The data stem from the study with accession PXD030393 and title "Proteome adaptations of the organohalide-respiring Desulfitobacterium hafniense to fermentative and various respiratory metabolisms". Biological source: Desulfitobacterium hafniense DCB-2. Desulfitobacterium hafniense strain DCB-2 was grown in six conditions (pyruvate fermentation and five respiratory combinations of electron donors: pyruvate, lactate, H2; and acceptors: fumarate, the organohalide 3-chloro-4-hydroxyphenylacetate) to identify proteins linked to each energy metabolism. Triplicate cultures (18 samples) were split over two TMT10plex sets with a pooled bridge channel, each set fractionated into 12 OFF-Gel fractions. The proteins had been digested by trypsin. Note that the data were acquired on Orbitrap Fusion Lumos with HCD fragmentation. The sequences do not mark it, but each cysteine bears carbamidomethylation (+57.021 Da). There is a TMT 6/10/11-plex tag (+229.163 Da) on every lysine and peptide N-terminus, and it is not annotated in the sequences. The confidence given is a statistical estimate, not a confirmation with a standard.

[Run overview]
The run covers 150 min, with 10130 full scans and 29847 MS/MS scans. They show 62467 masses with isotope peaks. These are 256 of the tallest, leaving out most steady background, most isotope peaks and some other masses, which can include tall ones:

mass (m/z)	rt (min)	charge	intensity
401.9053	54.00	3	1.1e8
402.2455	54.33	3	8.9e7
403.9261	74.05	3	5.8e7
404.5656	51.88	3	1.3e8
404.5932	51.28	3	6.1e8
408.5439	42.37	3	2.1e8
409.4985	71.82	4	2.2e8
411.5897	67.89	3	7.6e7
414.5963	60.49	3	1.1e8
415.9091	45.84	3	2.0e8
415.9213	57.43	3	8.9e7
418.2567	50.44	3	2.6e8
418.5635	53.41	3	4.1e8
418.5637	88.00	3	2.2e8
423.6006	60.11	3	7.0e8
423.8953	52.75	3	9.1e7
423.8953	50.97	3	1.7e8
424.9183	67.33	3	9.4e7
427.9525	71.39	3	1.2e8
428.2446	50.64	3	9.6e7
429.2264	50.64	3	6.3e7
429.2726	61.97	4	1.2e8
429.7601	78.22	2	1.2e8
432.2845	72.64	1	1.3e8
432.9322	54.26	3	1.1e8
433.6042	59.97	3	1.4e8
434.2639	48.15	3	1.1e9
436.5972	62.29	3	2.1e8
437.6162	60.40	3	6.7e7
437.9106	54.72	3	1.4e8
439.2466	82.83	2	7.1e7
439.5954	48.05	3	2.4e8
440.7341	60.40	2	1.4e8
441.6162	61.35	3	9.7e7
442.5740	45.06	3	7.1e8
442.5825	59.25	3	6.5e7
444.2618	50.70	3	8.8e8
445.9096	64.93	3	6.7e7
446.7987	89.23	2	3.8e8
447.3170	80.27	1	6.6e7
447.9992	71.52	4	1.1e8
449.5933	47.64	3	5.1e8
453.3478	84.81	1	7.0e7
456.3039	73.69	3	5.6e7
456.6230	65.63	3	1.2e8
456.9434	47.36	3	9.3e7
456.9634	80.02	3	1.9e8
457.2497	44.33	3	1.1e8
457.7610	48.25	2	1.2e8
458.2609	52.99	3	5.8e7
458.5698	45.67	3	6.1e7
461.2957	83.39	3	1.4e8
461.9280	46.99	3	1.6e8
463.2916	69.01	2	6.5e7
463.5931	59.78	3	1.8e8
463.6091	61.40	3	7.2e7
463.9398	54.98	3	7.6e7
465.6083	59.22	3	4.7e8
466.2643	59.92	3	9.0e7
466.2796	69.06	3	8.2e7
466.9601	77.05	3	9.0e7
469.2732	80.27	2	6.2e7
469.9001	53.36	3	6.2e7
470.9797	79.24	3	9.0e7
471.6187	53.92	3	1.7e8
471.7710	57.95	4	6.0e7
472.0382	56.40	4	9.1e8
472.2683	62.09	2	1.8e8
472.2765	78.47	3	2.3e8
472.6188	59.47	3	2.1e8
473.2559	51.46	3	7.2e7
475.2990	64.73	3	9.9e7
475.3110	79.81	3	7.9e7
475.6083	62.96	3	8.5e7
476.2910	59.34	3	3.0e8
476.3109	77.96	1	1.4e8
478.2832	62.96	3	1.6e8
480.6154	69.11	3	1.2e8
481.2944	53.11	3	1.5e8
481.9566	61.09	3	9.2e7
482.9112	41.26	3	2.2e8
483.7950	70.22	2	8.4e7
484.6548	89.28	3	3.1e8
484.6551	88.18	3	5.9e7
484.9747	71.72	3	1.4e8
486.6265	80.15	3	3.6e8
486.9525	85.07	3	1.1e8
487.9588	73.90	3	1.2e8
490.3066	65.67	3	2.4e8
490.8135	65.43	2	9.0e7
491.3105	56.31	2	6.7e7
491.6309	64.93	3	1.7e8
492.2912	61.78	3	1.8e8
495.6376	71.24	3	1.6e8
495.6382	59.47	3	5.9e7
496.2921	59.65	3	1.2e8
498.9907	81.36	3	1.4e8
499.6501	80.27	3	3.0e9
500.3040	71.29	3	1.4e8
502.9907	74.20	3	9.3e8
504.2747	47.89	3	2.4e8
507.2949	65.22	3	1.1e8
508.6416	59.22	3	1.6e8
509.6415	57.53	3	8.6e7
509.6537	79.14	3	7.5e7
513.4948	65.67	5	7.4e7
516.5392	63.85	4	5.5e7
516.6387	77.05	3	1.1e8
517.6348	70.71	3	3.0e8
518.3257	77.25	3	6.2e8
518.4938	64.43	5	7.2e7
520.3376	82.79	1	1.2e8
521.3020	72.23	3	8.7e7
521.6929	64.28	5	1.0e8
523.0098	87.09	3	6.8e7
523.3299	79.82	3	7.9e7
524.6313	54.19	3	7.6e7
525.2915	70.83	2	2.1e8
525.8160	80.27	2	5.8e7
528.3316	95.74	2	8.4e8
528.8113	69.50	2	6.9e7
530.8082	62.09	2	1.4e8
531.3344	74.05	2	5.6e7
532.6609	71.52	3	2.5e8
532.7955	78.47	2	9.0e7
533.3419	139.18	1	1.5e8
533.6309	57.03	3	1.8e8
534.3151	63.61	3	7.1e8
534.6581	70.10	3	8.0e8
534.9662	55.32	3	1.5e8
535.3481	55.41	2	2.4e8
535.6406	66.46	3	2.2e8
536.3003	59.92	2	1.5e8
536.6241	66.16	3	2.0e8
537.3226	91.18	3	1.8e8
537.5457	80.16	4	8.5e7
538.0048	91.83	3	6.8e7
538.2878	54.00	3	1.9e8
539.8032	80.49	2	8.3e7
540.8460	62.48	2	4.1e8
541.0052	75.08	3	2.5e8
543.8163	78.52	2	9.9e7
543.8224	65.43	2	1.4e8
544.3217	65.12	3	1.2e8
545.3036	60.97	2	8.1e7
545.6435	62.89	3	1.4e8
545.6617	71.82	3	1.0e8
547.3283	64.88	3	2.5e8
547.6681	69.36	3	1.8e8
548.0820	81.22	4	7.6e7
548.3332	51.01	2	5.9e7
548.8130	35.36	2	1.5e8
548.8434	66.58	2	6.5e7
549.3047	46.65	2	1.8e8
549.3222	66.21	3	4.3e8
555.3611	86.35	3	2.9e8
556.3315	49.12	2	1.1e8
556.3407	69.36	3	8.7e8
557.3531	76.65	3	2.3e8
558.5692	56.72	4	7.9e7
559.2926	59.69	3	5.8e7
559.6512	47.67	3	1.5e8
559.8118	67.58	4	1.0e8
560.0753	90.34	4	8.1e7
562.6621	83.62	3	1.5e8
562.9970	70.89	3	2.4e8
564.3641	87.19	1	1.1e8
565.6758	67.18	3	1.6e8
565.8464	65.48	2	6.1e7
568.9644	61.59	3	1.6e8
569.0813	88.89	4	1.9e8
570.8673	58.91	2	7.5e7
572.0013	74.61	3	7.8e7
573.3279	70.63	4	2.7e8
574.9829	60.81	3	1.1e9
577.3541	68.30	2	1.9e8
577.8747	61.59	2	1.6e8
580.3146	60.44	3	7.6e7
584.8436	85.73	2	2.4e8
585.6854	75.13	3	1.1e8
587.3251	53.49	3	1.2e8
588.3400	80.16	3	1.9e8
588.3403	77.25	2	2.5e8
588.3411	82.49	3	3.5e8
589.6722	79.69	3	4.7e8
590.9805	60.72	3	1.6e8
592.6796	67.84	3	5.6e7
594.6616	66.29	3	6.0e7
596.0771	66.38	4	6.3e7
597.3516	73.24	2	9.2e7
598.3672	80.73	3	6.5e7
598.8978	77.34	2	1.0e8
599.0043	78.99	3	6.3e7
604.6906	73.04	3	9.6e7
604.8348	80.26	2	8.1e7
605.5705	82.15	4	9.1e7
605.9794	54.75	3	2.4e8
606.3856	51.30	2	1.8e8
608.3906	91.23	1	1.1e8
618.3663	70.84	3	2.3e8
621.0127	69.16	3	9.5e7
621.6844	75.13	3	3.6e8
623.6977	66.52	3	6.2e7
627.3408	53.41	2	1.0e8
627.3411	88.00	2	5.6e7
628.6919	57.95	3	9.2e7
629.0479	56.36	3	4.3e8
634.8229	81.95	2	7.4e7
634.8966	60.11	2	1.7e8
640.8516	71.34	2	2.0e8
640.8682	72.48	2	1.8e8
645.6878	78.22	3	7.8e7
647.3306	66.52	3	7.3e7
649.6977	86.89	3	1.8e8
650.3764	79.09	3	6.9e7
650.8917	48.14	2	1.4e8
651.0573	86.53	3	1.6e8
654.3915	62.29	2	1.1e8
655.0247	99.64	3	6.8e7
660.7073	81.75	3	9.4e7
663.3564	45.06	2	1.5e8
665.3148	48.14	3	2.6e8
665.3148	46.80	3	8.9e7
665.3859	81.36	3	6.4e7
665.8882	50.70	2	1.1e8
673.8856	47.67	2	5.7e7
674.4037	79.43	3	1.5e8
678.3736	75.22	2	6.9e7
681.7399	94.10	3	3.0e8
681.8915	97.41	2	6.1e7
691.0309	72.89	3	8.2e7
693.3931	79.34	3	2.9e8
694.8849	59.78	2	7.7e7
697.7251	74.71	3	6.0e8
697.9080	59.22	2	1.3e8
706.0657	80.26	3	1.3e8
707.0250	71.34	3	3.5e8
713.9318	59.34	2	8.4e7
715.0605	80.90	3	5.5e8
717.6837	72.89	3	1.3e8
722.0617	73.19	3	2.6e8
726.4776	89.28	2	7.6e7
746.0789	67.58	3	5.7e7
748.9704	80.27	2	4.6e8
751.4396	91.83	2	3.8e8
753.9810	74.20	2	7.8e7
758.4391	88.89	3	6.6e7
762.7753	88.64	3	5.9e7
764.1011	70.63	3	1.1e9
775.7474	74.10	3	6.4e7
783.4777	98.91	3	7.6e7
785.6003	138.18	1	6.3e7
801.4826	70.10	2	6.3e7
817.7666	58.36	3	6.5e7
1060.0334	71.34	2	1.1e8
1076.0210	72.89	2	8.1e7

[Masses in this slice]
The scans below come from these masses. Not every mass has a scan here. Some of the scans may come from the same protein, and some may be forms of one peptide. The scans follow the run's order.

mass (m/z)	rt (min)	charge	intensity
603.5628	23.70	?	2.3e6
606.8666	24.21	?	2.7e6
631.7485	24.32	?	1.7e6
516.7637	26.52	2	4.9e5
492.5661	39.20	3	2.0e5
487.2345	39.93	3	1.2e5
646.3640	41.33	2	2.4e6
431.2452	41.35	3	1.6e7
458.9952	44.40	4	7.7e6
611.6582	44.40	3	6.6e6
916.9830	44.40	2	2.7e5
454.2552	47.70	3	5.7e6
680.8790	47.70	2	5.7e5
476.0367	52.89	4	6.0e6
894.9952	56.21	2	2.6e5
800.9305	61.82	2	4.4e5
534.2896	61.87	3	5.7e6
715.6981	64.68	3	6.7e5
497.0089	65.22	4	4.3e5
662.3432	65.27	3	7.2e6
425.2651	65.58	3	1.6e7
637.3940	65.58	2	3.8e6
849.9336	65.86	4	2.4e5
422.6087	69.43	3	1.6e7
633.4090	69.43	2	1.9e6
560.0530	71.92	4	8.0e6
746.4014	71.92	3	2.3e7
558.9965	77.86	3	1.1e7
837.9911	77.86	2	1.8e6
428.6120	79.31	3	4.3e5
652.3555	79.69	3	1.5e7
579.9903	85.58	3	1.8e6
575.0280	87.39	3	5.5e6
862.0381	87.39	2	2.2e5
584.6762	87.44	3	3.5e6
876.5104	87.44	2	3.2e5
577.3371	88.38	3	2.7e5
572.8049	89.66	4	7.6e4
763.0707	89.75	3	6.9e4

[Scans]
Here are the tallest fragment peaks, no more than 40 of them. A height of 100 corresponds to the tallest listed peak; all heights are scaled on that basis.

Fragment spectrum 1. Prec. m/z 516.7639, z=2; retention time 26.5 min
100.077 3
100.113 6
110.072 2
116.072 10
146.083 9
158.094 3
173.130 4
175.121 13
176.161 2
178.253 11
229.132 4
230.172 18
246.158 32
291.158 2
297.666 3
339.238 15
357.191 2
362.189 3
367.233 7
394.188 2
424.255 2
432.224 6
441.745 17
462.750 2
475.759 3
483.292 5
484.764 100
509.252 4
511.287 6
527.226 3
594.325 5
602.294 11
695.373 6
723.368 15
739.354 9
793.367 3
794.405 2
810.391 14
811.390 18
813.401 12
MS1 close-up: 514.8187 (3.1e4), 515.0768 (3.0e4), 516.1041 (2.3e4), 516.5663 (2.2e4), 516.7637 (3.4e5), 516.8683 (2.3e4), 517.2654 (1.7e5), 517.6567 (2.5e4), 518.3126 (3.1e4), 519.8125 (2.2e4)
Candidate peptides:
* HGSM[+15.9949]EAR, probability 99%
Labelled peaks: y1 at 175.121, y2 at 246.158, b1 at 367.233, b2 at 424.255, b3 at 511.287, b5^2 at 394.188, y1-NH3 at 158.094, y2-NH3 at 229.132, y3-H2O at 357.191, y6-CH4SO at 602.294, b4-CH4SO at 594.325, b5-CH4SO at 723.368, b6-CH4SO at 794.405, a1 at 339.238, a3 at 483.292, parent-CH4SO^2 at 484.764, H immonium at 110.072, tag ion at 230.172

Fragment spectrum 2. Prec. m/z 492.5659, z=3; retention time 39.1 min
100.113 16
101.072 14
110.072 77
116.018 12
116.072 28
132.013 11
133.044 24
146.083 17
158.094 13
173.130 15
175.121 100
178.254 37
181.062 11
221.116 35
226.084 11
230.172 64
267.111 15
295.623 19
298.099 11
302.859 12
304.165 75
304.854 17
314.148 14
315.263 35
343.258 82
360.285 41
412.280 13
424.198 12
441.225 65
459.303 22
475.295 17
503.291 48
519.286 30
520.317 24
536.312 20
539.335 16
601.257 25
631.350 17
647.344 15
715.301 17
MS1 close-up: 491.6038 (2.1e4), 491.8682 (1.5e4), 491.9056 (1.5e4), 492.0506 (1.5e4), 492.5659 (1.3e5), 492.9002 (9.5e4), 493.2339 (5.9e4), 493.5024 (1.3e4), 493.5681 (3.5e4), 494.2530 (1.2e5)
Candidate peptides: unidentified

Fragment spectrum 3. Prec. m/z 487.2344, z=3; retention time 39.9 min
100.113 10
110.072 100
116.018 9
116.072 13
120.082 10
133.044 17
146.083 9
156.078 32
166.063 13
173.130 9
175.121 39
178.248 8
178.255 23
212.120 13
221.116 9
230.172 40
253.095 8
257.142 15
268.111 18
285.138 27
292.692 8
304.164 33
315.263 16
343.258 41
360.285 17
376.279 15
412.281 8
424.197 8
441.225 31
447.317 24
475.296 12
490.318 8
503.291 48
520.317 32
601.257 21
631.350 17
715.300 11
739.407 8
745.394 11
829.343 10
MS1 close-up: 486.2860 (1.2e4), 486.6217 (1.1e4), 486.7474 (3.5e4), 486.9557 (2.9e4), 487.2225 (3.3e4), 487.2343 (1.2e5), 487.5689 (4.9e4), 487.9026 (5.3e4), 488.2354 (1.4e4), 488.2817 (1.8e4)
Candidate peptides:
* LCQNNCHER, probability 99%
Labelled peaks: y1 at 175.121, y2 at 304.164, y3 at 441.225, y3^2 at 221.116, y4 at 601.257, y5 at 715.300, y6 at 829.343, b1 at 343.258, b2 at 503.291, b3 at 631.350, b4 at 745.394, y3-NH3 at 424.197, a1 at 315.263, a2 at 475.296, H immonium at 110.072, C(cam) immonium at 133.044, tag ion at 230.172

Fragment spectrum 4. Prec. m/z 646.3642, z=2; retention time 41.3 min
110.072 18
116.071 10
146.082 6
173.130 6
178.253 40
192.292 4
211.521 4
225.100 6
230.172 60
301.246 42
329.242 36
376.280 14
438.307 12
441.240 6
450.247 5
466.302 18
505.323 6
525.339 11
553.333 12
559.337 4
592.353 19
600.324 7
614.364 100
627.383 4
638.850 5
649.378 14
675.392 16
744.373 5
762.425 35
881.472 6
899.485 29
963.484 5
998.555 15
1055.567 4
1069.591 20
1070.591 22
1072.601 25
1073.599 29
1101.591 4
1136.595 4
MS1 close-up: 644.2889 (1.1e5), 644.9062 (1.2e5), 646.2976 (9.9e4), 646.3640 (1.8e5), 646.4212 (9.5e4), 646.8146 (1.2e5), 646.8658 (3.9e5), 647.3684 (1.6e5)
Candidate peptides:
* VHSM[+15.9949]SEK, probability 99%
Labelled peaks: y1 at 376.280, y2 at 505.323, y3 at 592.353, y6 at 963.484, b1 at 329.242, b2 at 466.302, b3 at 553.333, y4-CH4SO at 675.392, y5-CH4SO at 762.425, y6-CH4SO at 899.485, a1 at 301.246, a2 at 438.307, a3 at 525.339, parent-CH4SO^2 at 614.364, H immonium at 110.072, tag ion at 230.172

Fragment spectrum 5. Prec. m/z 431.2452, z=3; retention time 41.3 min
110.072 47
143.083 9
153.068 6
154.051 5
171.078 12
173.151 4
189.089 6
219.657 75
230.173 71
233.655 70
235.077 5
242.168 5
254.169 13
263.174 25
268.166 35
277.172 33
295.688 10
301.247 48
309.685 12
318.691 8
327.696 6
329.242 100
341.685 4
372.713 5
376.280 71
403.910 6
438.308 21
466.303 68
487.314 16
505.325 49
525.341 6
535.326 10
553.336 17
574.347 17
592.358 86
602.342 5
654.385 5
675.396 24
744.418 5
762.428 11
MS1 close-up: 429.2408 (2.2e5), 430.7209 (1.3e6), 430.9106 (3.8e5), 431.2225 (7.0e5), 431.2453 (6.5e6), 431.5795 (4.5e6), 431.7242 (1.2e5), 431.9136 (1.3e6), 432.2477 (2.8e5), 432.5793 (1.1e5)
Same neutral mass as scan 4, at another charge and at about the same time. The peaks in common include scan 4's b1, b2, b3, y1, y2 and y3.
Candidate peptides:
* VHSM[+15.9949]SEK, probability 99%
Labelled peaks: y1 at 376.280, y2 at 505.325, y3 at 592.358, b1 at 329.242, b2 at 466.303, b2^2 at 233.655, b3 at 553.336, b3^2 at 277.172, y2-H2O at 487.314, y3-H2O at 574.347, y4-CH4SO at 675.396, y5-CH4SO at 762.428, b3-H2O at 535.326, b3-H2O^2 at 268.166, b4-H2O^2 at 341.685, a1 at 301.247, a2 at 438.308, a3 at 525.341, internal SM[+15.9949] at 235.077, H immonium at 110.072, tag ion at 230.173

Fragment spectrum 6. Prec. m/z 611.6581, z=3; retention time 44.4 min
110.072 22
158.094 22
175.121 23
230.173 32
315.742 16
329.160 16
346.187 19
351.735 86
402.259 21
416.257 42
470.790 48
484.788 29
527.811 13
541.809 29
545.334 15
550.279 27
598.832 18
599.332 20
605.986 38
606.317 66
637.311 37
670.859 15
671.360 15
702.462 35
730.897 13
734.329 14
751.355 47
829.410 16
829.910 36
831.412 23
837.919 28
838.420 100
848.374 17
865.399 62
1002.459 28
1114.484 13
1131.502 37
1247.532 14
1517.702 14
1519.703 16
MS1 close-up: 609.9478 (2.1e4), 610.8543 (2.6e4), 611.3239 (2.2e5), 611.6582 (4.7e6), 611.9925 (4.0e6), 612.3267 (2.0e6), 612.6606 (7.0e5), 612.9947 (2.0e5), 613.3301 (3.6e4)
Candidate peptides:
* KDEHNNSGFGGGR, probability 99%
Labelled peaks: y1 at 175.121, y4 at 346.187, y6 at 550.279, y7 at 637.311, y8 at 751.355, y9 at 865.399, y10 at 1002.459, y11 at 1131.502, b2 at 702.462, b2^2 at 351.735, b3^2 at 416.257, b4^2 at 484.788, b5^2 at 541.809, b6^2 at 598.832, b8^2 at 670.859, y1-NH3 at 158.094, y4-NH3 at 329.160, y8-NH3 at 734.329, y9-NH3 at 848.374, y11-NH3 at 1114.484, parent-NH3^3 at 605.986, H immonium at 110.072, tag ion at 230.173, b6^2 M+1 at 599.332, parent-NH3^3 M+1 at 606.317, b8^2 M+1 at 671.360

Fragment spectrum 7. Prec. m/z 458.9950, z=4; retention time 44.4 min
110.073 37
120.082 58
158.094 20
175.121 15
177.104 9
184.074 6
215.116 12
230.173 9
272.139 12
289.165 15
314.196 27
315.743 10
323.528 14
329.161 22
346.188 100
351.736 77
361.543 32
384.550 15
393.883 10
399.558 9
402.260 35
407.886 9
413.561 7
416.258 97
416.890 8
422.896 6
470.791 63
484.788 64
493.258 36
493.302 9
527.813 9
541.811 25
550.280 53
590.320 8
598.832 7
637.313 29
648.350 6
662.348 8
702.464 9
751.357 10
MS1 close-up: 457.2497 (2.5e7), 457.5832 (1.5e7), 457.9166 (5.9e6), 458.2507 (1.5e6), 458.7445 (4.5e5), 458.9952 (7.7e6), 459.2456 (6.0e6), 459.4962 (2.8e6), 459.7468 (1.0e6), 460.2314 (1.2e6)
Same neutral mass as scan 6, in a different charge state and at about the same time. The peaks in common include that scan's b4^2, b5^2, b6^2, y1, y4, y6, y7 and y8.
Candidate peptides:
* KDEHNNSGFGGGR, probability 99%
Labelled peaks: y1 at 175.121, y3 at 289.165, y4 at 346.188, y5 at 493.258, y6 at 550.280, y7 at 637.313, y8 at 751.357, b2 at 702.464, b2^2 at 351.736, b3^2 at 416.258, b4^2 at 484.788, b4^3 at 323.528, b5^2 at 541.811, b5^3 at 361.543, b6^2 at 598.832, b6^3 at 399.558, y1-NH3 at 158.094, y2-NH3 at 215.116, y3-NH3 at 272.139, y4-NH3 at 329.161, b6-NH3^2 at 590.320, b8-NH3^2 at 662.348, H immonium at 110.073, F immonium at 120.082, tag ion at 230.173

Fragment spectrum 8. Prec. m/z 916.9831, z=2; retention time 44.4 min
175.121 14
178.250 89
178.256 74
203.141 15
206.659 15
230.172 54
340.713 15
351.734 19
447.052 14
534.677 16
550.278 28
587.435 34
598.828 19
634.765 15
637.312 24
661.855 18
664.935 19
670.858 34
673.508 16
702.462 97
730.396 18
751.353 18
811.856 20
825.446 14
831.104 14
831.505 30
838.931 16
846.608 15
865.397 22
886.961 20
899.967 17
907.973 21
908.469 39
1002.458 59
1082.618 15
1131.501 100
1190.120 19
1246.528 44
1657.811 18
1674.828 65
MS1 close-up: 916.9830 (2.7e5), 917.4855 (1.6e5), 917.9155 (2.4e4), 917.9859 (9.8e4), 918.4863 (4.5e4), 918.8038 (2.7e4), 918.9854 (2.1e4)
Same neutral mass as scan 7, in a different charge state and at about the same time. Recurring here: scan 7's b2, b6^2, y1, y6, y7 and y8.
Candidate peptides:
* KDEHNNSGFGGGR, probability 99%
Labelled peaks: y1 at 175.121, y6 at 550.278, y7 at 637.312, y8 at 751.353, y9 at 865.397, y10 at 1002.458, y11 at 1131.501, y12 at 1246.528, b1 at 587.435, b2 at 702.462, b3 at 831.505, b5 at 1082.618, b6^2 at 598.828, b8^2 at 670.858, b8-H2O^2 at 661.855, parent-H2O^2 at 907.973, parent-NH3^2 at 908.469, tag ion at 230.172

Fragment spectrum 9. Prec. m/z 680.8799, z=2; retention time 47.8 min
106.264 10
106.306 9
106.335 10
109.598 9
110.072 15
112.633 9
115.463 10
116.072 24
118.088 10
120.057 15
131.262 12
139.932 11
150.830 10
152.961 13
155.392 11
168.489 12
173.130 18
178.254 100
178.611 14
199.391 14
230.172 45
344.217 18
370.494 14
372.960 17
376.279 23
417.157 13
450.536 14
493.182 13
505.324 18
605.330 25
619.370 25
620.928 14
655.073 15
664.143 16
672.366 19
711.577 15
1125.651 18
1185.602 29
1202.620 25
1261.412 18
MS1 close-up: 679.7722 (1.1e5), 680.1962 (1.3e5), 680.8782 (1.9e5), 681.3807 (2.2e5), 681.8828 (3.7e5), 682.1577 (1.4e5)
Candidate peptides:
* NFNHNEK, probability 95%
Labelled peaks: y1 at 376.279, y2 at 505.324, y3 at 619.370, b1 at 344.217, b3 at 605.330, parent-NH3^2 at 672.366, H immonium at 110.072, tag ion at 230.172

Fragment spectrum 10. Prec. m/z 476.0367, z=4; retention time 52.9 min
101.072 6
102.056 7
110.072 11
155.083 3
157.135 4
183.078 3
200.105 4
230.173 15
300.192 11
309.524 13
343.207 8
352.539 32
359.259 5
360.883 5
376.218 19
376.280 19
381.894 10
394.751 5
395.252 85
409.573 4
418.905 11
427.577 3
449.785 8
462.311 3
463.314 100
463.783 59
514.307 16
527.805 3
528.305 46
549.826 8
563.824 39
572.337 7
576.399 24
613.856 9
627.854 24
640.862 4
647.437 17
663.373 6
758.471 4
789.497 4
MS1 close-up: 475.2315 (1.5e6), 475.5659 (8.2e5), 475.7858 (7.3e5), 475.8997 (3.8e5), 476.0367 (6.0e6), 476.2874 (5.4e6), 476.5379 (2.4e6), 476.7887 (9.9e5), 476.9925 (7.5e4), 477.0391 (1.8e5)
Candidate peptides:
* SKDHEAQAISK, probability 99%
Labelled peaks: y1 at 376.280, y2 at 463.314, y3 at 576.399, y4 at 647.437, b3 at 789.497, b3^2 at 395.252, b4^2 at 463.783, b4^3 at 309.524, b5^2 at 528.305, b5^3 at 352.539, b6^2 at 563.824, b6^3 at 376.218, b7^2 at 627.854, b7^3 at 418.905, b8^2 at 663.373, y5-NH3 at 758.471, internal AQ at 200.105, Q immonium at 101.072, E immonium at 102.056, H immonium at 110.072, tag ion at 230.173

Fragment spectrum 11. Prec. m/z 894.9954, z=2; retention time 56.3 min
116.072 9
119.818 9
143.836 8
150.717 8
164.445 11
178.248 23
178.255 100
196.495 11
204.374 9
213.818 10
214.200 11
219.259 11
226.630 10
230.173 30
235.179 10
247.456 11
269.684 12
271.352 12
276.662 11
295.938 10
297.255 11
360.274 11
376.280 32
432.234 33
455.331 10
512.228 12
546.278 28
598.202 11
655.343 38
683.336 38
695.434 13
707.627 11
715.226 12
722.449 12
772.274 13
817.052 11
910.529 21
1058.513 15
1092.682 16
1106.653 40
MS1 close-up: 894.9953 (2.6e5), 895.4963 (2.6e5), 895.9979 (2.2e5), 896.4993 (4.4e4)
Candidate peptides:
* SDNHPVSQGYVK, probability 99%
Labelled peaks: y1 at 376.280, y4 at 695.434, y6 at 910.529, y8 at 1106.653, b2 at 432.234, b3 at 546.278, b4 at 683.336, a4 at 655.343, tag ion at 230.173

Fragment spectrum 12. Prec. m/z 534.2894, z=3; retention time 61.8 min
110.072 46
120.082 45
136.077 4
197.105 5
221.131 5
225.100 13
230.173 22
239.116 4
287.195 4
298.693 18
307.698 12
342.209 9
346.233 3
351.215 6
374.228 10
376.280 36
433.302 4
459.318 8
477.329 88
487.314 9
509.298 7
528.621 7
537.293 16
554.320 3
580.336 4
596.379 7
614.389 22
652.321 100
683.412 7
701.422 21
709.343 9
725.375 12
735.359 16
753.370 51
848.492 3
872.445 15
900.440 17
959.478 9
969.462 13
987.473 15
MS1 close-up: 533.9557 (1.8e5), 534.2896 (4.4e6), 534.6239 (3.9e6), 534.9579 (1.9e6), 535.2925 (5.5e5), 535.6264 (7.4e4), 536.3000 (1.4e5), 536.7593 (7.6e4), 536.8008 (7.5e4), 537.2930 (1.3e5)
Candidate peptides:
* GSYDTFSHTK, probability 99%
Labelled peaks: y1 at 376.280, y2 at 477.329, y3 at 614.389, y3^2 at 307.698, y4 at 701.422, y4^2 at 351.215, y5 at 848.492, b1 at 287.195, b2 at 374.228, b3 at 537.293, b4 at 652.321, b5 at 753.370, b6 at 900.440, b7 at 987.473, y2-H2O at 459.318, y3-H2O at 596.379, y3-H2O^2 at 298.693, y4-H2O at 683.412, y4-H2O^2 at 342.209, b5-H2O at 735.359, b7-H2O at 969.462, a2 at 346.233, a3 at 509.298, a5 at 725.375, a6 at 872.445, a7 at 959.478, internal SH-CO at 197.105, internal SH at 225.100, internal HT at 239.116, H immonium at 110.072, F immonium at 120.082, Y immonium at 136.077, tag ion at 230.173

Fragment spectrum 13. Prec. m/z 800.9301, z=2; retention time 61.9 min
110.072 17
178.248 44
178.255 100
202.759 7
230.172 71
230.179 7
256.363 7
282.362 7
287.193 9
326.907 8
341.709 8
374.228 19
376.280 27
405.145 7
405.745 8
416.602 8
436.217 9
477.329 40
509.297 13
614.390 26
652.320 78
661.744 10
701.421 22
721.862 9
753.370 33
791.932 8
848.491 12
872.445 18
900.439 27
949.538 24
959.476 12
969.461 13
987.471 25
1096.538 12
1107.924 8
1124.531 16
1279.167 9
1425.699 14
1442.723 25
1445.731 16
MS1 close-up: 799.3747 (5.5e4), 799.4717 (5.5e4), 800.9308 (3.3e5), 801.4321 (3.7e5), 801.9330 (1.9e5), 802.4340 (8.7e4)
The same neutral mass as scan 12, in a different charge state and at about the same time. Recurring here: that scan's b5, b6, b7, y1, y2, y3, y4 and y5.
Candidate peptides:
* GSYDTFSHTK, probability 99%
Labelled peaks: y1 at 376.280, y2 at 477.329, y3 at 614.390, y4 at 701.421, y5 at 848.491, y6 at 949.538, b1 at 287.193, b2 at 374.228, b4 at 652.320, b5 at 753.370, b6 at 900.439, b7 at 987.471, b8 at 1124.531, b7-H2O at 969.461, a3 at 509.297, a6 at 872.445, a7 at 959.476, a8 at 1096.538, parent-H2O^2 at 791.932, H immonium at 110.072, tag ion at 230.172

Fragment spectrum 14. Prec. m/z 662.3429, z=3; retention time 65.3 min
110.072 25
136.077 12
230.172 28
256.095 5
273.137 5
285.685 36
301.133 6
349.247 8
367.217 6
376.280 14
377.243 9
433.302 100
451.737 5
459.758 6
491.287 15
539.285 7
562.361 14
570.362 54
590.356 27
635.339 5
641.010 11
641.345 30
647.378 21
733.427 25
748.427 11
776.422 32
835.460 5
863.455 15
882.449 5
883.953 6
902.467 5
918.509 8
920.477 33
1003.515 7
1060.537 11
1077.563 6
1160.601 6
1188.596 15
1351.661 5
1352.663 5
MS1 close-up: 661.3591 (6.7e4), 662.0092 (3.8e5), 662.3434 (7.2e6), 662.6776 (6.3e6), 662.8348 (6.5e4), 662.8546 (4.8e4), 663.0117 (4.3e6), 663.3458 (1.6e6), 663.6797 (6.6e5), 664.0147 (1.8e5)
Candidate peptides:
* FGGVGESGM[+15.9949]GQYHGK, probability 99%
Labelled peaks: y1 at 376.280, y2 at 433.302, y3 at 570.362, y3^2 at 285.685, y4 at 733.427, y4^2 at 367.217, y6 at 918.509, y6^2 at 459.758, b1 at 377.243, b3 at 491.287, b4 at 590.356, b5 at 647.378, b6 at 776.422, b7 at 863.455, b8 at 920.477, b8-H2O at 902.467, b9-CH4SO at 1003.515, b10-CH4SO at 1060.537, b11-CH4SO at 1188.596, b12-CH4SO at 1351.661, a1 at 349.247, a4 at 562.361, a6 at 748.427, a7 at 835.460, parent-CH4SO^3 at 641.010, internal YH-CO at 273.137, internal YH at 301.133, H immonium at 110.072, Y immonium at 136.077, tag ion at 230.172, b12-CH4SO M+1 at 1352.663

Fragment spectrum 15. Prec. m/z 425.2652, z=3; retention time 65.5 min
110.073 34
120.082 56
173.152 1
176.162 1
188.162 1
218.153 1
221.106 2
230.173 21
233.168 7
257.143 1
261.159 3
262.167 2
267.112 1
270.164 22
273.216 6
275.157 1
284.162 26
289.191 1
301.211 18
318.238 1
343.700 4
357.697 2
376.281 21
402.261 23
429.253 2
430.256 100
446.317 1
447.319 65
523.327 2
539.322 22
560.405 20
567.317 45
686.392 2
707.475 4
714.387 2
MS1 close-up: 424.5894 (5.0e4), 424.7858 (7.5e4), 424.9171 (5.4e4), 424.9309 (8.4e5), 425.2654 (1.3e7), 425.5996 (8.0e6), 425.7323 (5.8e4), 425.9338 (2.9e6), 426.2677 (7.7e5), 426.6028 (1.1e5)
Candidate peptides:
* AEHFIAK, probability 99%
Labelled peaks: y1 at 376.281, y2 at 447.319, y3 at 560.405, y4 at 707.475, b1 at 301.211, b2 at 430.256, b3 at 567.317, b3^2 at 284.162, b4 at 714.387, b4^2 at 357.697, b3-H2O^2 at 275.157, a1 at 273.216, a2 at 402.261, a3 at 539.322, a4 at 686.392, internal EH at 267.112, H immonium at 110.073, F immonium at 120.082, tag ion at 230.173

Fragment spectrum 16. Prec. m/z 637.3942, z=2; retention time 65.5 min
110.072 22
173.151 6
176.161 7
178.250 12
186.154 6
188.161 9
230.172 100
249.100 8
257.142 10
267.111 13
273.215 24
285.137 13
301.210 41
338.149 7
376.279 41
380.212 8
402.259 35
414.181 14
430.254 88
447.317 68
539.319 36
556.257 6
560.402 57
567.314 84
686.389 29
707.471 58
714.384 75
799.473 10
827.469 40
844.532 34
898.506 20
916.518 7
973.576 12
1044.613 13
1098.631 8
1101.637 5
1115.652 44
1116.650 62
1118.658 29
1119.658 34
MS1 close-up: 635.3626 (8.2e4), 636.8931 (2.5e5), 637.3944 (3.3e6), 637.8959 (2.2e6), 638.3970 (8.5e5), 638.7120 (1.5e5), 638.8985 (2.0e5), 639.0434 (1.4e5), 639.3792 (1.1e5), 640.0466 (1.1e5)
Same neutral mass as scan 15, in a different charge state and at about the same time. The peaks in common include that scan's b1, b2, b3, b4, y1, y2, y3 and y4.
Candidate peptides:
* AEHFIAK, probability 99%
Labelled peaks: y1 at 376.279, y2 at 447.317, y3 at 560.402, y4 at 707.471, y5 at 844.532, y6 at 973.576, b1 at 301.210, b2 at 430.254, b3 at 567.314, b4 at 714.384, b5 at 827.469, b6 at 898.506, a1 at 273.215, a2 at 402.259, a3 at 539.319, a4 at 686.389, a5 at 799.473, internal EH-H2O at 249.100, internal HF-CO at 257.142, internal EH at 267.111, internal HF at 285.137, internal EHF at 414.181, H immonium at 110.072, tag ion at 230.172

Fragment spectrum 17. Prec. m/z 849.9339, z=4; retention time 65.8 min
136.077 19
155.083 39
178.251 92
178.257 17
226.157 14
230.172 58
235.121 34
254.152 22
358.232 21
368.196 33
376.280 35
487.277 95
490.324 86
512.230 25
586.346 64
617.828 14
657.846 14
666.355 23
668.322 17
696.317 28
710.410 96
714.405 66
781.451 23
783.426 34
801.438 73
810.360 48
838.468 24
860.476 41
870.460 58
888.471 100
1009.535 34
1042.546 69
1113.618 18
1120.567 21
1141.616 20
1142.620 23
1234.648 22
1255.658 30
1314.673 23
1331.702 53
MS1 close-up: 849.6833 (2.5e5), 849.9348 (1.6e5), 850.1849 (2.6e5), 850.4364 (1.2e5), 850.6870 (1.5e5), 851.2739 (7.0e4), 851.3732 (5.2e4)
Candidate peptides:
* QEVQSSPGVNPGGSPHYNPPQGNGAGYNK as its M+1 isotope, probability 98%
Labelled peaks: y1 at 376.280, y2 at 490.324, y4 at 710.410, y5 at 781.451, y6 at 838.468, y8 at 1009.535, y10 at 1234.648, y10^2 at 617.828, y11 at 1331.702, y11^2 at 666.355, b1 at 358.232, b2 at 487.277, b3 at 586.346, b4 at 714.405, b5 at 801.438, b6 at 888.471, b8 at 1042.546, b9 at 1141.616, b10 at 1255.658, y9-NH3 at 1120.567, y11-NH3 at 1314.673, y11-NH3^2 at 657.846, b5-H2O at 783.426, b6-H2O at 870.460, a6 at 860.476, a9 at 1113.618, internal PG at 155.083, internal PH at 235.121, internal PGV at 254.152, internal PGVN at 368.196, internal PHYN at 512.230, Y immonium at 136.077, tag ion at 230.172, b9 M+1 at 1142.620

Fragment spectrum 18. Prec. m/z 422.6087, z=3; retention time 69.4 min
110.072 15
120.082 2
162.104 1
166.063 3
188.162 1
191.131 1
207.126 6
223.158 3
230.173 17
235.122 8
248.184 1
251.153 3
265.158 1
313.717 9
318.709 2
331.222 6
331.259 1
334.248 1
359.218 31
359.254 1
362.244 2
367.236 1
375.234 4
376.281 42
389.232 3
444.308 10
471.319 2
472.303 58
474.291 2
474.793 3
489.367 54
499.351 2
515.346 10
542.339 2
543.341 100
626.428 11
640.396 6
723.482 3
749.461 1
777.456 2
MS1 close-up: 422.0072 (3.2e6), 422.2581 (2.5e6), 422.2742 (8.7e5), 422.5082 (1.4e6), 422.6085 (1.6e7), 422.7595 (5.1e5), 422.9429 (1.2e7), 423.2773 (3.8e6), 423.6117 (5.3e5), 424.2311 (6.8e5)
Candidate peptides:
* ELAPHLK, probability 99%
Labelled peaks: y1 at 376.281, y2 at 489.367, y3 at 626.428, y3^2 at 313.717, y4 at 723.482, y4^2 at 362.244, b1 at 359.218, b2 at 472.303, b3 at 543.341, b4 at 640.396, b5 at 777.456, b5^2 at 389.232, y1-NH3 at 359.254, a1 at 331.222, a2 at 444.308, a3 at 515.346, a5 at 749.461, internal PH-CO at 207.126, internal HL-CO at 223.158, internal PH at 235.122, internal HL at 251.153, H immonium at 110.072, tag ion at 230.173

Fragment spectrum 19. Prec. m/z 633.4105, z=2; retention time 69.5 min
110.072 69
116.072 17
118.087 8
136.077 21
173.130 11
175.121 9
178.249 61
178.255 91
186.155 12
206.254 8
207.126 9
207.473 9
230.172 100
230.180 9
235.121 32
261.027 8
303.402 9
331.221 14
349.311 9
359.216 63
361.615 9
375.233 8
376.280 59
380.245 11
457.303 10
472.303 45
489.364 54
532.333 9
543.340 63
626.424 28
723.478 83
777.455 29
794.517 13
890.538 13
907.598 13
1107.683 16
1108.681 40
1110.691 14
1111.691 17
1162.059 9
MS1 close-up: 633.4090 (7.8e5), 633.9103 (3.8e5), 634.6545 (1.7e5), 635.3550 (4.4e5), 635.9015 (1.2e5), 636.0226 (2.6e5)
The same neutral mass as scan 18, at another charge and at about the same time. Recurring here: that scan's b1, b2, b3, b5, y1, y2, y3 and y4.
Candidate peptides:
* ELAPHLK, probability 99%
Labelled peaks: y1 at 376.280, y2 at 489.364, y3 at 626.424, y4 at 723.478, y5 at 794.517, y6 at 907.598, b1 at 359.216, b2 at 472.303, b3 at 543.340, b5 at 777.455, b6 at 890.538, a1 at 331.221, internal PH-CO at 207.126, internal PH at 235.121, H immonium at 110.072, tag ion at 230.172

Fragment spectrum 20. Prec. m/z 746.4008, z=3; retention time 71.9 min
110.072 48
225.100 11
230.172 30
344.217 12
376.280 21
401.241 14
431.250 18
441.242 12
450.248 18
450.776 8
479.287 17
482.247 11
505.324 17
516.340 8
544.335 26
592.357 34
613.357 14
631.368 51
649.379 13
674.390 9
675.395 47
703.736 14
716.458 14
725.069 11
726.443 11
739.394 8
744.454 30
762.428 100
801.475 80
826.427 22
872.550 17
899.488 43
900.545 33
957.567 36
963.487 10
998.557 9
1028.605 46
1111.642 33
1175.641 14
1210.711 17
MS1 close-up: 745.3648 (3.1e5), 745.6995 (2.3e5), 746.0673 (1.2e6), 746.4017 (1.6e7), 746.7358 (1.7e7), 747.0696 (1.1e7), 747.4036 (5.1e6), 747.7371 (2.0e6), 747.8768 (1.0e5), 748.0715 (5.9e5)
Relative to scan 4, this peptide measures about 945.47 Da heavier. Shared peaks include that scan's y1, y2, y3 and y6.
Candidate peptides:
* NSLSIGVGAM[+15.9949]VHSM[+15.9949]SEK, probability 99%
Labelled peaks: y1 at 376.280, y2 at 505.324, y3 at 592.357, y4 at 739.394, y5 at 826.427, y6 at 963.487, y6^2 at 482.247, b1 at 344.217, b2 at 431.250, b3 at 544.335, b4 at 631.368, b5 at 744.454, b6 at 801.475, b7 at 900.545, b8 at 957.567, b9 at 1028.605, b10 at 1175.641, y4-CH4SO at 675.395, y5-CH4SO at 762.428, y6-CH4SO at 899.488, y6-CH4SO^2 at 450.248, y7-CH4SO at 998.557, b4-H2O at 613.357, b5-H2O at 726.443, b10-CH4SO at 1111.642, b11-CH4SO at 1210.711, a3 at 516.340, a5 at 716.458, a7 at 872.550, parent-CH4SO^3 at 725.069, internal HS at 225.100, internal SLSI at 401.241, H immonium at 110.072, tag ion at 230.172

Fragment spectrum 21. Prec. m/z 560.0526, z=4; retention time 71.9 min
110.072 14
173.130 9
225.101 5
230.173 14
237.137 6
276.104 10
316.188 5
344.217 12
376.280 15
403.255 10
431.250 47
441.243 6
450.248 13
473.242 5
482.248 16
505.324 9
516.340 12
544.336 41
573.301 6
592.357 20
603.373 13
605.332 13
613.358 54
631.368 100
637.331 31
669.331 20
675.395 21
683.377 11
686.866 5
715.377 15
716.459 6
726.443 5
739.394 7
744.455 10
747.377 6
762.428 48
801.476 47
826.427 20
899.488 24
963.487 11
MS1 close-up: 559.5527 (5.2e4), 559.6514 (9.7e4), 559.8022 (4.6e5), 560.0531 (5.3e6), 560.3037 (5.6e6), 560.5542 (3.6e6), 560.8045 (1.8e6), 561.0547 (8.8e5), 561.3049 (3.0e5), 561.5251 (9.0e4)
Same neutral mass as scan 20, in a different charge state and at about the same time. Shared peaks include scan 20's b6, y1, y2, y3, y4, y5, y6 and y6^2.
Candidate peptides:
* NSLSIGVGAM[+15.9949]VHSM[+15.9949]SEK, probability 99%
Labelled peaks: y1 at 376.280, y2 at 505.324, y3 at 592.357, y4 at 739.394, y5 at 826.427, y6 at 963.487, y6^2 at 482.248, y10^2 at 669.331, y12^2 at 747.377, b1 at 344.217, b2 at 431.250, b3 at 544.336, b4 at 631.368, b5 at 744.455, b6 at 801.476, y4-CH4SO at 675.395, y5-CH4SO at 762.428, y6-CH4SO at 899.488, y6-CH4SO^2 at 450.248, y6-H2O^2 at 473.242, y10-CH4SO^2 at 637.331, y12-CH4SO^2 at 715.377, b4-H2O at 613.358, b5-H2O at 726.443, a2 at 403.255, a3 at 516.340, a4 at 603.373, a5 at 716.459, internal HS at 225.101, internal VH at 237.137, internal GAM[+15.9949] at 276.104, H immonium at 110.072, tag ion at 230.173

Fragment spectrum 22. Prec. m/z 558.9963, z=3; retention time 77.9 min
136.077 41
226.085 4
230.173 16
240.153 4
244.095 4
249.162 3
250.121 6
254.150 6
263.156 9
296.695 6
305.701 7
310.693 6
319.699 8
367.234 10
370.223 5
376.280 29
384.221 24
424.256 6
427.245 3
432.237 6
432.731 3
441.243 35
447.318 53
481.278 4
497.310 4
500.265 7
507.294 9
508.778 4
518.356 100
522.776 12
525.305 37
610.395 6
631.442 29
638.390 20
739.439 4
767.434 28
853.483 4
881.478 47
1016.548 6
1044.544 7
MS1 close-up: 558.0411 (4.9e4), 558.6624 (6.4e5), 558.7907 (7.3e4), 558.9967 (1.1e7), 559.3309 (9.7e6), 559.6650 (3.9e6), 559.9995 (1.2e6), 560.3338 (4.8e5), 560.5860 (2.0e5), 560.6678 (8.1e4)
Candidate peptides:
* HGTLENYLAAK, probability 99%
Labelled peaks: y1 at 376.280, y2 at 447.318, y3 at 518.356, y4 at 631.442, b1 at 367.234, b2 at 424.256, b3 at 525.305, b3^2 at 263.156, b4 at 638.390, b4^2 at 319.699, b5 at 767.434, b5^2 at 384.221, b6 at 881.478, b6^2 at 441.243, b7 at 1044.544, b7^2 at 522.776, b3-H2O at 507.294, b3-H2O^2 at 254.150, b4-H2O^2 at 310.693, b6-H2O^2 at 432.237, b6-NH3^2 at 432.731, a3 at 497.310, a4 at 610.395, a5 at 739.439, a6 at 853.483, a7 at 1016.548, internal EN-H2O at 226.085, internal EN at 244.095, Y immonium at 136.077, tag ion at 230.173

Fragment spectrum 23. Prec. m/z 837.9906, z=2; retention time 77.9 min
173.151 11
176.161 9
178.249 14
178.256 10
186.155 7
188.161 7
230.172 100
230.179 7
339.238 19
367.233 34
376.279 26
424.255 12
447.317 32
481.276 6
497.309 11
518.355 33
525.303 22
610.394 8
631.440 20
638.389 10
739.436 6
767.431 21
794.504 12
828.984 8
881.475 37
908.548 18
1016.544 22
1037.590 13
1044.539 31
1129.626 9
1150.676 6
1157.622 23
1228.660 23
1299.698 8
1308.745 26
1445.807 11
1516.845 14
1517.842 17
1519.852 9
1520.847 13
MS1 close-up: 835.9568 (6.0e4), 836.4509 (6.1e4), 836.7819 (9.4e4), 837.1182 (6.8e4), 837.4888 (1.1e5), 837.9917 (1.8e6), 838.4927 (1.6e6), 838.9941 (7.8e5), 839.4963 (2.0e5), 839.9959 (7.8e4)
Same neutral mass as scan 22, in a different charge state and at about the same time. Shared peaks include that scan's b4, b5, b6, b7, y1, y2, y3 and y4.
Candidate peptides:
* HGTLENYLAAK, probability 99%
Labelled peaks: y1 at 376.279, y2 at 447.317, y3 at 518.355, y4 at 631.440, y5 at 794.504, y6 at 908.548, y7 at 1037.590, y8 at 1150.676, y10 at 1308.745, b1 at 367.233, b2 at 424.255, b3 at 525.303, b4 at 638.389, b5 at 767.431, b6 at 881.475, b7 at 1044.539, b8 at 1157.622, b9 at 1228.660, b10 at 1299.698, a1 at 339.238, a3 at 497.309, a4 at 610.394, a5 at 739.436, a7 at 1016.544, a8 at 1129.626, parent-H2O^2 at 828.984, tag ion at 230.172

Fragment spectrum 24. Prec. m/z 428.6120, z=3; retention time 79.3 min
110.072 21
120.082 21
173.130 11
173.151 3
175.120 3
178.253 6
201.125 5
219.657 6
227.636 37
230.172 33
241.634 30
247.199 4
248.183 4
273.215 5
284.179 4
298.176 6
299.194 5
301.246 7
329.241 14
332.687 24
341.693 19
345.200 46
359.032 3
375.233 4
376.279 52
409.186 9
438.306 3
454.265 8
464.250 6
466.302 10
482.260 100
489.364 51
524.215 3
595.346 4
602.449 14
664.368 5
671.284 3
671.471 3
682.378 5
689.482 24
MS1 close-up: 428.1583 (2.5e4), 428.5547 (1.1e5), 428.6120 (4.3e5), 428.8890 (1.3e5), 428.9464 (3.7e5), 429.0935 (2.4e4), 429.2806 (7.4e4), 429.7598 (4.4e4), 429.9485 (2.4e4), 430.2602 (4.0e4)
Candidate peptides:
* N[+0.9840]HLSLLK, probability 99%
Labelled peaks: y1 at 376.279, y2 at 489.364, y3 at 602.449, y4 at 689.482, b1 at 345.200, b2 at 482.260, b2^2 at 241.634, b3 at 595.346, b3^2 at 298.176, b4 at 682.378, b4^2 at 341.693, y4-H2O at 671.471, b2-H2O at 464.250, b4-H2O at 664.368, b4-H2O^2 at 332.687, a2 at 454.265, internal LS-CO at 173.130, internal LS at 201.125, H immonium at 110.072, tag ion at 230.172

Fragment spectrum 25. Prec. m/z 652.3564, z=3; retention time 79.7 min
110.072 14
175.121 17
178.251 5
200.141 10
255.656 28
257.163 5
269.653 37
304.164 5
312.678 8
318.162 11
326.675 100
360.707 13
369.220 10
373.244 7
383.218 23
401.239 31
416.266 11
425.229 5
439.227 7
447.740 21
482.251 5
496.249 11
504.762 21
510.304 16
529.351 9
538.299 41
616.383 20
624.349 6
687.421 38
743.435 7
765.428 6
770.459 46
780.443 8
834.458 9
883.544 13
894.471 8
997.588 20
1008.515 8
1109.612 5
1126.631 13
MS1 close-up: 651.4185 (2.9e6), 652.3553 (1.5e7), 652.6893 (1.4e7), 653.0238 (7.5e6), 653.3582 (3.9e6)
Candidate peptides:
* GNHNLENIM[+15.9949]ASIAAVR, probability 99%
Labelled peaks: y1 at 175.121, y4 at 416.266, y5 at 529.351, y6 at 616.383, y7 at 687.421, y8 at 834.458, b2 at 401.239, b3 at 538.299, b3^2 at 269.653, b4^2 at 326.675, b5 at 765.428, b5^2 at 383.218, b6 at 894.471, b6^2 at 447.740, b7 at 1008.515, b7^2 at 504.762, y2-NH3 at 257.163, y8-CH4SO at 770.459, y9-CH4SO at 883.544, y10-CH4SO at 997.588, y11-CH4SO at 1126.631, b4-NH3^2 at 318.162, b6-NH3^2 at 439.227, b7-NH3^2 at 496.249, a2 at 373.244, a3 at 510.304, H immonium at 110.072

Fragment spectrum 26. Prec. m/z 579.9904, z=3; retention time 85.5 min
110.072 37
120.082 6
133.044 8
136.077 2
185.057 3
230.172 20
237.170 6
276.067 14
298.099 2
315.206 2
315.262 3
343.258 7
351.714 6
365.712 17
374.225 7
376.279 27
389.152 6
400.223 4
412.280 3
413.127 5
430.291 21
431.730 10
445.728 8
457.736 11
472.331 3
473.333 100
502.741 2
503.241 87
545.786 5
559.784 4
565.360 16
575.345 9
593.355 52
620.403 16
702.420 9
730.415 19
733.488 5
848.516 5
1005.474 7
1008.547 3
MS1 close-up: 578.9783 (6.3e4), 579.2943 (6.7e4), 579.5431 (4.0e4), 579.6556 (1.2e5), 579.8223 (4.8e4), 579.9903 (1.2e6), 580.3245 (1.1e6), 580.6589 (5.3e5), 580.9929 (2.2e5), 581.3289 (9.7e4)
Candidate peptides:
* ISYHCDLFPK, probability 99%
Labelled peaks: y1 at 376.279, y2 at 473.333, y2^2 at 237.170, y3 at 620.403, y4 at 733.488, y5 at 848.516, y6 at 1008.547, b1 at 343.258, b2 at 430.291, b3 at 593.355, b4 at 730.415, b4^2 at 365.712, b5^2 at 445.728, b6 at 1005.474, b6^2 at 503.241, b7^2 at 559.784, b2-H2O at 412.280, b3-H2O at 575.345, a1 at 315.262, a3 at 565.360, a4 at 702.420, internal CD at 276.067, internal HC at 298.099, internal CDL at 389.152, internal HCD at 413.127, H immonium at 110.072, F immonium at 120.082, C(cam) immonium at 133.044, Y immonium at 136.077, tag ion at 230.172

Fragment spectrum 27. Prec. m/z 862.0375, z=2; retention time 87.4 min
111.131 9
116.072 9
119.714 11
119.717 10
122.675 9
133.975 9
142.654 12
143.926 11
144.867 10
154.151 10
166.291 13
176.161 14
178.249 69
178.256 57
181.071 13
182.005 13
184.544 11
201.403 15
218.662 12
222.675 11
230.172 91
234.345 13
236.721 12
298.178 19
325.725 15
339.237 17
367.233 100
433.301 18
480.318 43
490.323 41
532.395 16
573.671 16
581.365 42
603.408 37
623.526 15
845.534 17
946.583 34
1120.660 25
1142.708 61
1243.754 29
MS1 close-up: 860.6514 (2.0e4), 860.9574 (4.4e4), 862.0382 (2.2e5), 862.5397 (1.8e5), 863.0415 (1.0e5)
Candidate peptides:
* HLTPVTLELGGK, probability 99%
Labelled peaks: y2 at 433.301, y3 at 490.323, y4 at 603.408, y6 at 845.534, y7 at 946.583, y9 at 1142.708, y10 at 1243.754, b1 at 367.233, b2 at 480.318, b3 at 581.365, b8 at 1120.660, a1 at 339.237, internal TPV at 298.178, tag ion at 230.172

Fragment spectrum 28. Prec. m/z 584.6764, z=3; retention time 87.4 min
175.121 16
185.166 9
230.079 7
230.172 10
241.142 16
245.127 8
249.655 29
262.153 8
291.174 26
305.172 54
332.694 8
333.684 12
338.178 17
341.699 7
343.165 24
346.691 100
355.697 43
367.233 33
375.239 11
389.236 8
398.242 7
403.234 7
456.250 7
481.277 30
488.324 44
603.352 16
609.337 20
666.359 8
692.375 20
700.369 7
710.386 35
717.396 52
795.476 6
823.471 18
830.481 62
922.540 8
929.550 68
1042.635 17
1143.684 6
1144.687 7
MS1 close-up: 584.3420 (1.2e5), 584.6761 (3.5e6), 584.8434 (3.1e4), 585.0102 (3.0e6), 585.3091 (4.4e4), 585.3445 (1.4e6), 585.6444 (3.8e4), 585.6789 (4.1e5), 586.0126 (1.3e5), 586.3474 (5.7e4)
Candidate peptides:
* HNQTIVLNDLLSR, probability 99%
Labelled peaks: y1 at 175.121, y2 at 262.153, y3 at 375.239, y4 at 488.324, y5 at 603.352, y6 at 717.396, y7 at 830.481, y8 at 929.550, y9 at 1042.635, y10 at 1143.684, b1 at 367.233, b2 at 481.277, b2^2 at 241.142, b3 at 609.337, b3^2 at 305.172, b4 at 710.386, b4^2 at 355.697, b5 at 823.471, b6 at 922.540, y2-NH3 at 245.127, y6-NH3 at 700.369, b4-H2O at 692.375, b4-H2O^2 at 346.691, b5-H2O^2 at 403.234, a5 at 795.476, internal ND at 230.079, internal LND at 343.165, internal LNDL at 456.250, tag ion at 230.172, y10 M+1 at 1144.687

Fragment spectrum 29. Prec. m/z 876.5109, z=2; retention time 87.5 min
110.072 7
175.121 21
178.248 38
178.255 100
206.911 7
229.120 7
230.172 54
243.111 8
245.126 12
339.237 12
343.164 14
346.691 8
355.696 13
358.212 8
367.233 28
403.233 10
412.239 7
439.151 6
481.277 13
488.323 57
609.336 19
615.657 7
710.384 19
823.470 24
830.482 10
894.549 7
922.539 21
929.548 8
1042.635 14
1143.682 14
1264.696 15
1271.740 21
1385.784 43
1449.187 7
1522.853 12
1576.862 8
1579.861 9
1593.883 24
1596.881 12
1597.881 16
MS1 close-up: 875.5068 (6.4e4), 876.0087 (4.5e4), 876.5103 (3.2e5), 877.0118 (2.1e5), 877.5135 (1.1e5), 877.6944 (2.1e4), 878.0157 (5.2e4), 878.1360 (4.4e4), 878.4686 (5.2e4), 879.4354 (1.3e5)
The same neutral mass as scan 28, in a different charge state and at about the same time. Shared peaks include scan 28's b5, b6, y1, y4, y7, y8, y9 and y10.
Candidate peptides:
* HNQTIVLNDLLSR, probability 99%
Labelled peaks: y1 at 175.121, y4 at 488.323, y7 at 830.482, y8 at 929.548, y9 at 1042.635, y10 at 1143.682, y11 at 1271.740, y12 at 1385.784, b1 at 367.233, b2 at 481.277, b3 at 609.336, b4 at 710.384, b5 at 823.470, b6 at 922.539, b9 at 1264.696, y2-NH3 at 245.126, y3-NH3 at 358.212, a1 at 339.237, a6 at 894.549, internal DL at 229.120, internal NQ at 243.111, internal LND at 343.164, H immonium at 110.072, tag ion at 230.172

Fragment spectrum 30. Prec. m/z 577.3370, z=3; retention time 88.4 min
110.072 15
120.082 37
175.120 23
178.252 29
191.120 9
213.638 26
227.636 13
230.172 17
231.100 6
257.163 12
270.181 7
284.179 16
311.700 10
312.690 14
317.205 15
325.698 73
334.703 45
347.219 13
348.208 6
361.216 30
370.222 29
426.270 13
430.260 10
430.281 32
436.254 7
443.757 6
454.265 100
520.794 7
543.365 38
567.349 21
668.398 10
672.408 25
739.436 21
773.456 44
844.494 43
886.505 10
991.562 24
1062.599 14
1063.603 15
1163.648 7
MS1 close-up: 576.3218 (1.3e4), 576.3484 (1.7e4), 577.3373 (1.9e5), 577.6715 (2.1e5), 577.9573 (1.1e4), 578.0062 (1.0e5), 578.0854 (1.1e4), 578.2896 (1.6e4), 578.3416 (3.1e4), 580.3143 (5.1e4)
Candidate peptides:
* SHLTAFATEIGVVR, probability 99%
Labelled peaks: y1 at 175.120, y4 at 430.281, y5 at 543.365, y6 at 672.408, y7 at 773.456, y8 at 844.494, y9 at 991.562, y10 at 1062.599, y11 at 1163.648, b1 at 317.205, b2 at 454.265, b2^2 at 227.636, b3 at 567.349, b3^2 at 284.179, b4 at 668.398, b4^2 at 334.703, b5 at 739.436, b5^2 at 370.222, b6 at 886.505, b6^2 at 443.757, y2-NH3 at 257.163, b2-H2O at 436.254, b4-H2O^2 at 325.698, b5-H2O^2 at 361.216, b8-H2O^2 at 520.794, a2 at 426.270, internal TE at 231.100, internal IGV at 270.181, H immonium at 110.072, F immonium at 120.082, tag ion at 230.172, y10 M+1 at 1063.603

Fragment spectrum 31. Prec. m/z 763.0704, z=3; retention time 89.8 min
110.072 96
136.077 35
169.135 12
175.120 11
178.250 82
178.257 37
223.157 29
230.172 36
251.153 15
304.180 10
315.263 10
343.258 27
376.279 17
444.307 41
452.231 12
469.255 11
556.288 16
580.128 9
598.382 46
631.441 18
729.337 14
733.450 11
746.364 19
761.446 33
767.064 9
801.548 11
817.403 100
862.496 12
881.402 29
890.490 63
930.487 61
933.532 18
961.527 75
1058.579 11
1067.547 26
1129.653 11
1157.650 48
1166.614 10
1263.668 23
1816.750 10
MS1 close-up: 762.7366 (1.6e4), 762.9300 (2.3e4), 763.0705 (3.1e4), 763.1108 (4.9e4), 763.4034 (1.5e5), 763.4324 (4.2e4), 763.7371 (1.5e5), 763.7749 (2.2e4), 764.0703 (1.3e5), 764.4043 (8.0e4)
Candidate peptides:
* LTPGYEAPVHIAWSPM[+15.9949]NR as its M+3 isotope, probability 60%
* LTPGYEAPVHIAWSPM[+15.9949]N[+0.9840]R as its M+2 isotope, probability 25%
* LTPGYEAPVHIAW[+15.9949]SPMNR as its M+3 isotope, probability 5%
Labelled peaks for the first candidate: y1 at 175.120, b1 at 343.258, b2 at 444.307, b4 at 598.382, b5 at 761.446, b6 at 890.490, b7 at 961.527, b8 at 1058.579, b9 at 1157.650, y4-CH4SO at 469.255, y5-CH4SO at 556.288, a1 at 315.263, a5 at 733.450, a6 at 862.496, a7 at 933.532, a9 at 1129.653, internal HI-CO at 223.157, internal HI at 251.153, H immonium at 110.072, Y immonium at 136.077, tag ion at 230.172

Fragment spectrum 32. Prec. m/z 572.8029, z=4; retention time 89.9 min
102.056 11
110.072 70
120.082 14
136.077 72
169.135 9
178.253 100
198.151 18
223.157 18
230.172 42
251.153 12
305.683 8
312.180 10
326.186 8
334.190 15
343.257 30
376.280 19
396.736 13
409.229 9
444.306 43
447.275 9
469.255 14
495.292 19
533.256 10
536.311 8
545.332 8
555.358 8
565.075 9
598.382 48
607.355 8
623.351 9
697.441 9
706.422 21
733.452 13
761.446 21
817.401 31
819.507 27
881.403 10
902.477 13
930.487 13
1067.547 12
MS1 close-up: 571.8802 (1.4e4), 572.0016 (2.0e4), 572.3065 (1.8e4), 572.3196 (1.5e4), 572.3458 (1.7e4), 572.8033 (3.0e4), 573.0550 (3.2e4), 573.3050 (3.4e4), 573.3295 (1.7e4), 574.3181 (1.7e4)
Candidate peptides:
* LTPGYEAPVHIAW[+3.9949]SPM[+15.9949]NR, probability 35%
Labelled peaks: y4 at 533.256, y7 at 881.403, b1 at 343.257, b2 at 444.306, b4 at 598.382, b5 at 761.446, y4-CH4SO at 469.255, y7-CH4SO at 817.401, y8-CH4SO at 930.487, y9-CH4SO at 1067.547, a5 at 733.452, internal PVH at 334.190, internal PVHI at 447.275, E immonium at 102.056, H immonium at 110.072, Y immonium at 136.077, tag ion at 230.172

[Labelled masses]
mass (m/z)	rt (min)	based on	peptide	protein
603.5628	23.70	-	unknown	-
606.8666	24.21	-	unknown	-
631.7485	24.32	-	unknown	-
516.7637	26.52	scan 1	HGSM[+15.9949]EAR	Metal dependent phosphohydrolase (B8G1A2)
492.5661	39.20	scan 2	unknown	-
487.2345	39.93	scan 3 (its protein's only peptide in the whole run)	LCQNNCHER	4Fe-4S ferredoxin iron-sulfur binding domain protein (B8FP57) (rests on one peptide)
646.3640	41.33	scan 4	VHSM[+15.9949]SEK	Electron-transferring-flavoprotein dehydrogenase (B8FX79)
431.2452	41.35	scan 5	VHSM[+15.9949]SEK	Electron-transferring-flavoprotein dehydrogenase (B8FX79)
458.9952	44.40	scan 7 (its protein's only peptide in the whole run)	KDEHNNSGFGGGR	TPM domain-containing protein (B8G039) (rests on one peptide)
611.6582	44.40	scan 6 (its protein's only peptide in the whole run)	KDEHNNSGFGGGR	TPM domain-containing protein (B8G039) (rests on one peptide)
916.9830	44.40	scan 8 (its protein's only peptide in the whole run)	KDEHNNSGFGGGR	TPM domain-containing protein (B8G039) (rests on one peptide)
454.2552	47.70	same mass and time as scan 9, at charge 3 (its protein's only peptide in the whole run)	NFNHNEK	Uncharacterized protein (B8G1S9) (rests on one peptide)
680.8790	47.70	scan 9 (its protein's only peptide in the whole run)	NFNHNEK	Uncharacterized protein (B8G1S9) (rests on one peptide)
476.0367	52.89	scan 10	SKDHEAQAISK	Aldehyde dehydrogenase (B8FSK4)
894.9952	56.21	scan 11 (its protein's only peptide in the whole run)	SDNHPVSQGYVK	TRAP dicarboxylate transporter, DctP subunit (B8FXN3) (rests on one peptide)
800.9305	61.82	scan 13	GSYDTFSHTK	Aldehyde dehydrogenase (B8FSK4)
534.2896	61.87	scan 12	GSYDTFSHTK	Aldehyde dehydrogenase (B8FSK4)
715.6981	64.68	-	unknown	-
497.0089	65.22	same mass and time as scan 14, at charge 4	FGGVGESGM[+15.9949]GQYHGK	Aldehyde dehydrogenase (B8FSK4)
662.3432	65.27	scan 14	FGGVGESGM[+15.9949]GQYHGK	Aldehyde dehydrogenase (B8FSK4)
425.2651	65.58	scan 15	AEHFIAK	Metal dependent phosphohydrolase (B8G1A2)
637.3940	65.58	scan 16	AEHFIAK	Metal dependent phosphohydrolase (B8G1A2)
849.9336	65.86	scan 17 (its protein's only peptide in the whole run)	QEVQSSPGVNPGGSPHYNPPQGNGAGYNK as its M+1 isotope	TPM domain-containing protein (B8G039) (rests on one peptide)
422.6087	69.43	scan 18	ELAPHLK	murD
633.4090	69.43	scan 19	ELAPHLK	murD
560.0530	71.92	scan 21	NSLSIGVGAM[+15.9949]VHSM[+15.9949]SEK	Electron-transferring-flavoprotein dehydrogenase (B8FX79)
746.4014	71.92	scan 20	NSLSIGVGAM[+15.9949]VHSM[+15.9949]SEK	Electron-transferring-flavoprotein dehydrogenase (B8FX79)
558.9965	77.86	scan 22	HGTLENYLAAK	murD
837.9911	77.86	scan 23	HGTLENYLAAK	murD
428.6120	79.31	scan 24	N[+0.9840]HLSLLK	Aldehyde dehydrogenase (B8FSK4)
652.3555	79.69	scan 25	GNHNLENIM[+15.9949]ASIAAVR	murD
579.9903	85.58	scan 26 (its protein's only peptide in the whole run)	ISYHCDLFPK	CRISPR-associated HD domain protein (B8FSK9) (rests on one peptide)
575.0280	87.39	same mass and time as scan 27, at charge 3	HLTPVTLELGGK	Aldehyde dehydrogenase (B8FSK4)
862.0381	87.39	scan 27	HLTPVTLELGGK	Aldehyde dehydrogenase (B8FSK4)
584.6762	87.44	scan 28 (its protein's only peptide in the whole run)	HNQTIVLNDLLSR	Uncharacterized protein (B8FV50) (rests on one peptide)
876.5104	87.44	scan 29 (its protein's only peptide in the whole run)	HNQTIVLNDLLSR	Uncharacterized protein (B8FV50) (rests on one peptide)
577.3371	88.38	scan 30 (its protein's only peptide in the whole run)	SHLTAFATEIGVVR	Oxygen sensor histidine kinase NreB (B8G136) (rests on one peptide)
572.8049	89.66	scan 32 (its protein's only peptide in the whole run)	LTPGYEAPVHIAW[+3.9949]SPM[+15.9949]NR (only a guess)	Glutamine synthetase (B8FYG7), if the peptide is right (rests on one peptide)
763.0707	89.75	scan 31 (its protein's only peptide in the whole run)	LTPGYEAPVHIAWSPM[+15.9949]NR as its M+3 isotope (modification uncertain)	Glutamine synthetase (B8FYG7) (rests on one peptide)

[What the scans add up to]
- Scans 1, 15 and 16: 2 peptides of Metal dependent phosphohydrolase (Dhaf_1260, B8G1A2). These scans cover residues 66-72 and 141-147 of its 177 residues.
- Scans 4, 5, 20 and 21: 2 peptides of Electron-transferring-flavoprotein dehydrogenase (Dhaf_2774, B8FX79). These scans cover residues 231-247 of its 430 residues.
- Scans 6, 7, 8 and 17: 2 peptides of TPM domain-containing protein (Dhaf_3077, B8G039). These scans cover residues 162-190 and 260-272 of its 296 residues.
- Scans 10, 12, 13, 14, 24 and 27: 5 peptides of Aldehyde dehydrogenase (Dhaf_2181, B8FSK4). These scans cover residues 203-214, 370-380, 402-426 and 446-452 of its 456 residues.
- Scans 18, 19, 22, 23 and 25: 3 peptides of UDP-N-acetylmuramoylalanine--D-glutamate ligase (murD, B8FT58). These scans cover residues 192-202, 226-232 and 276-291 of its 454 residues.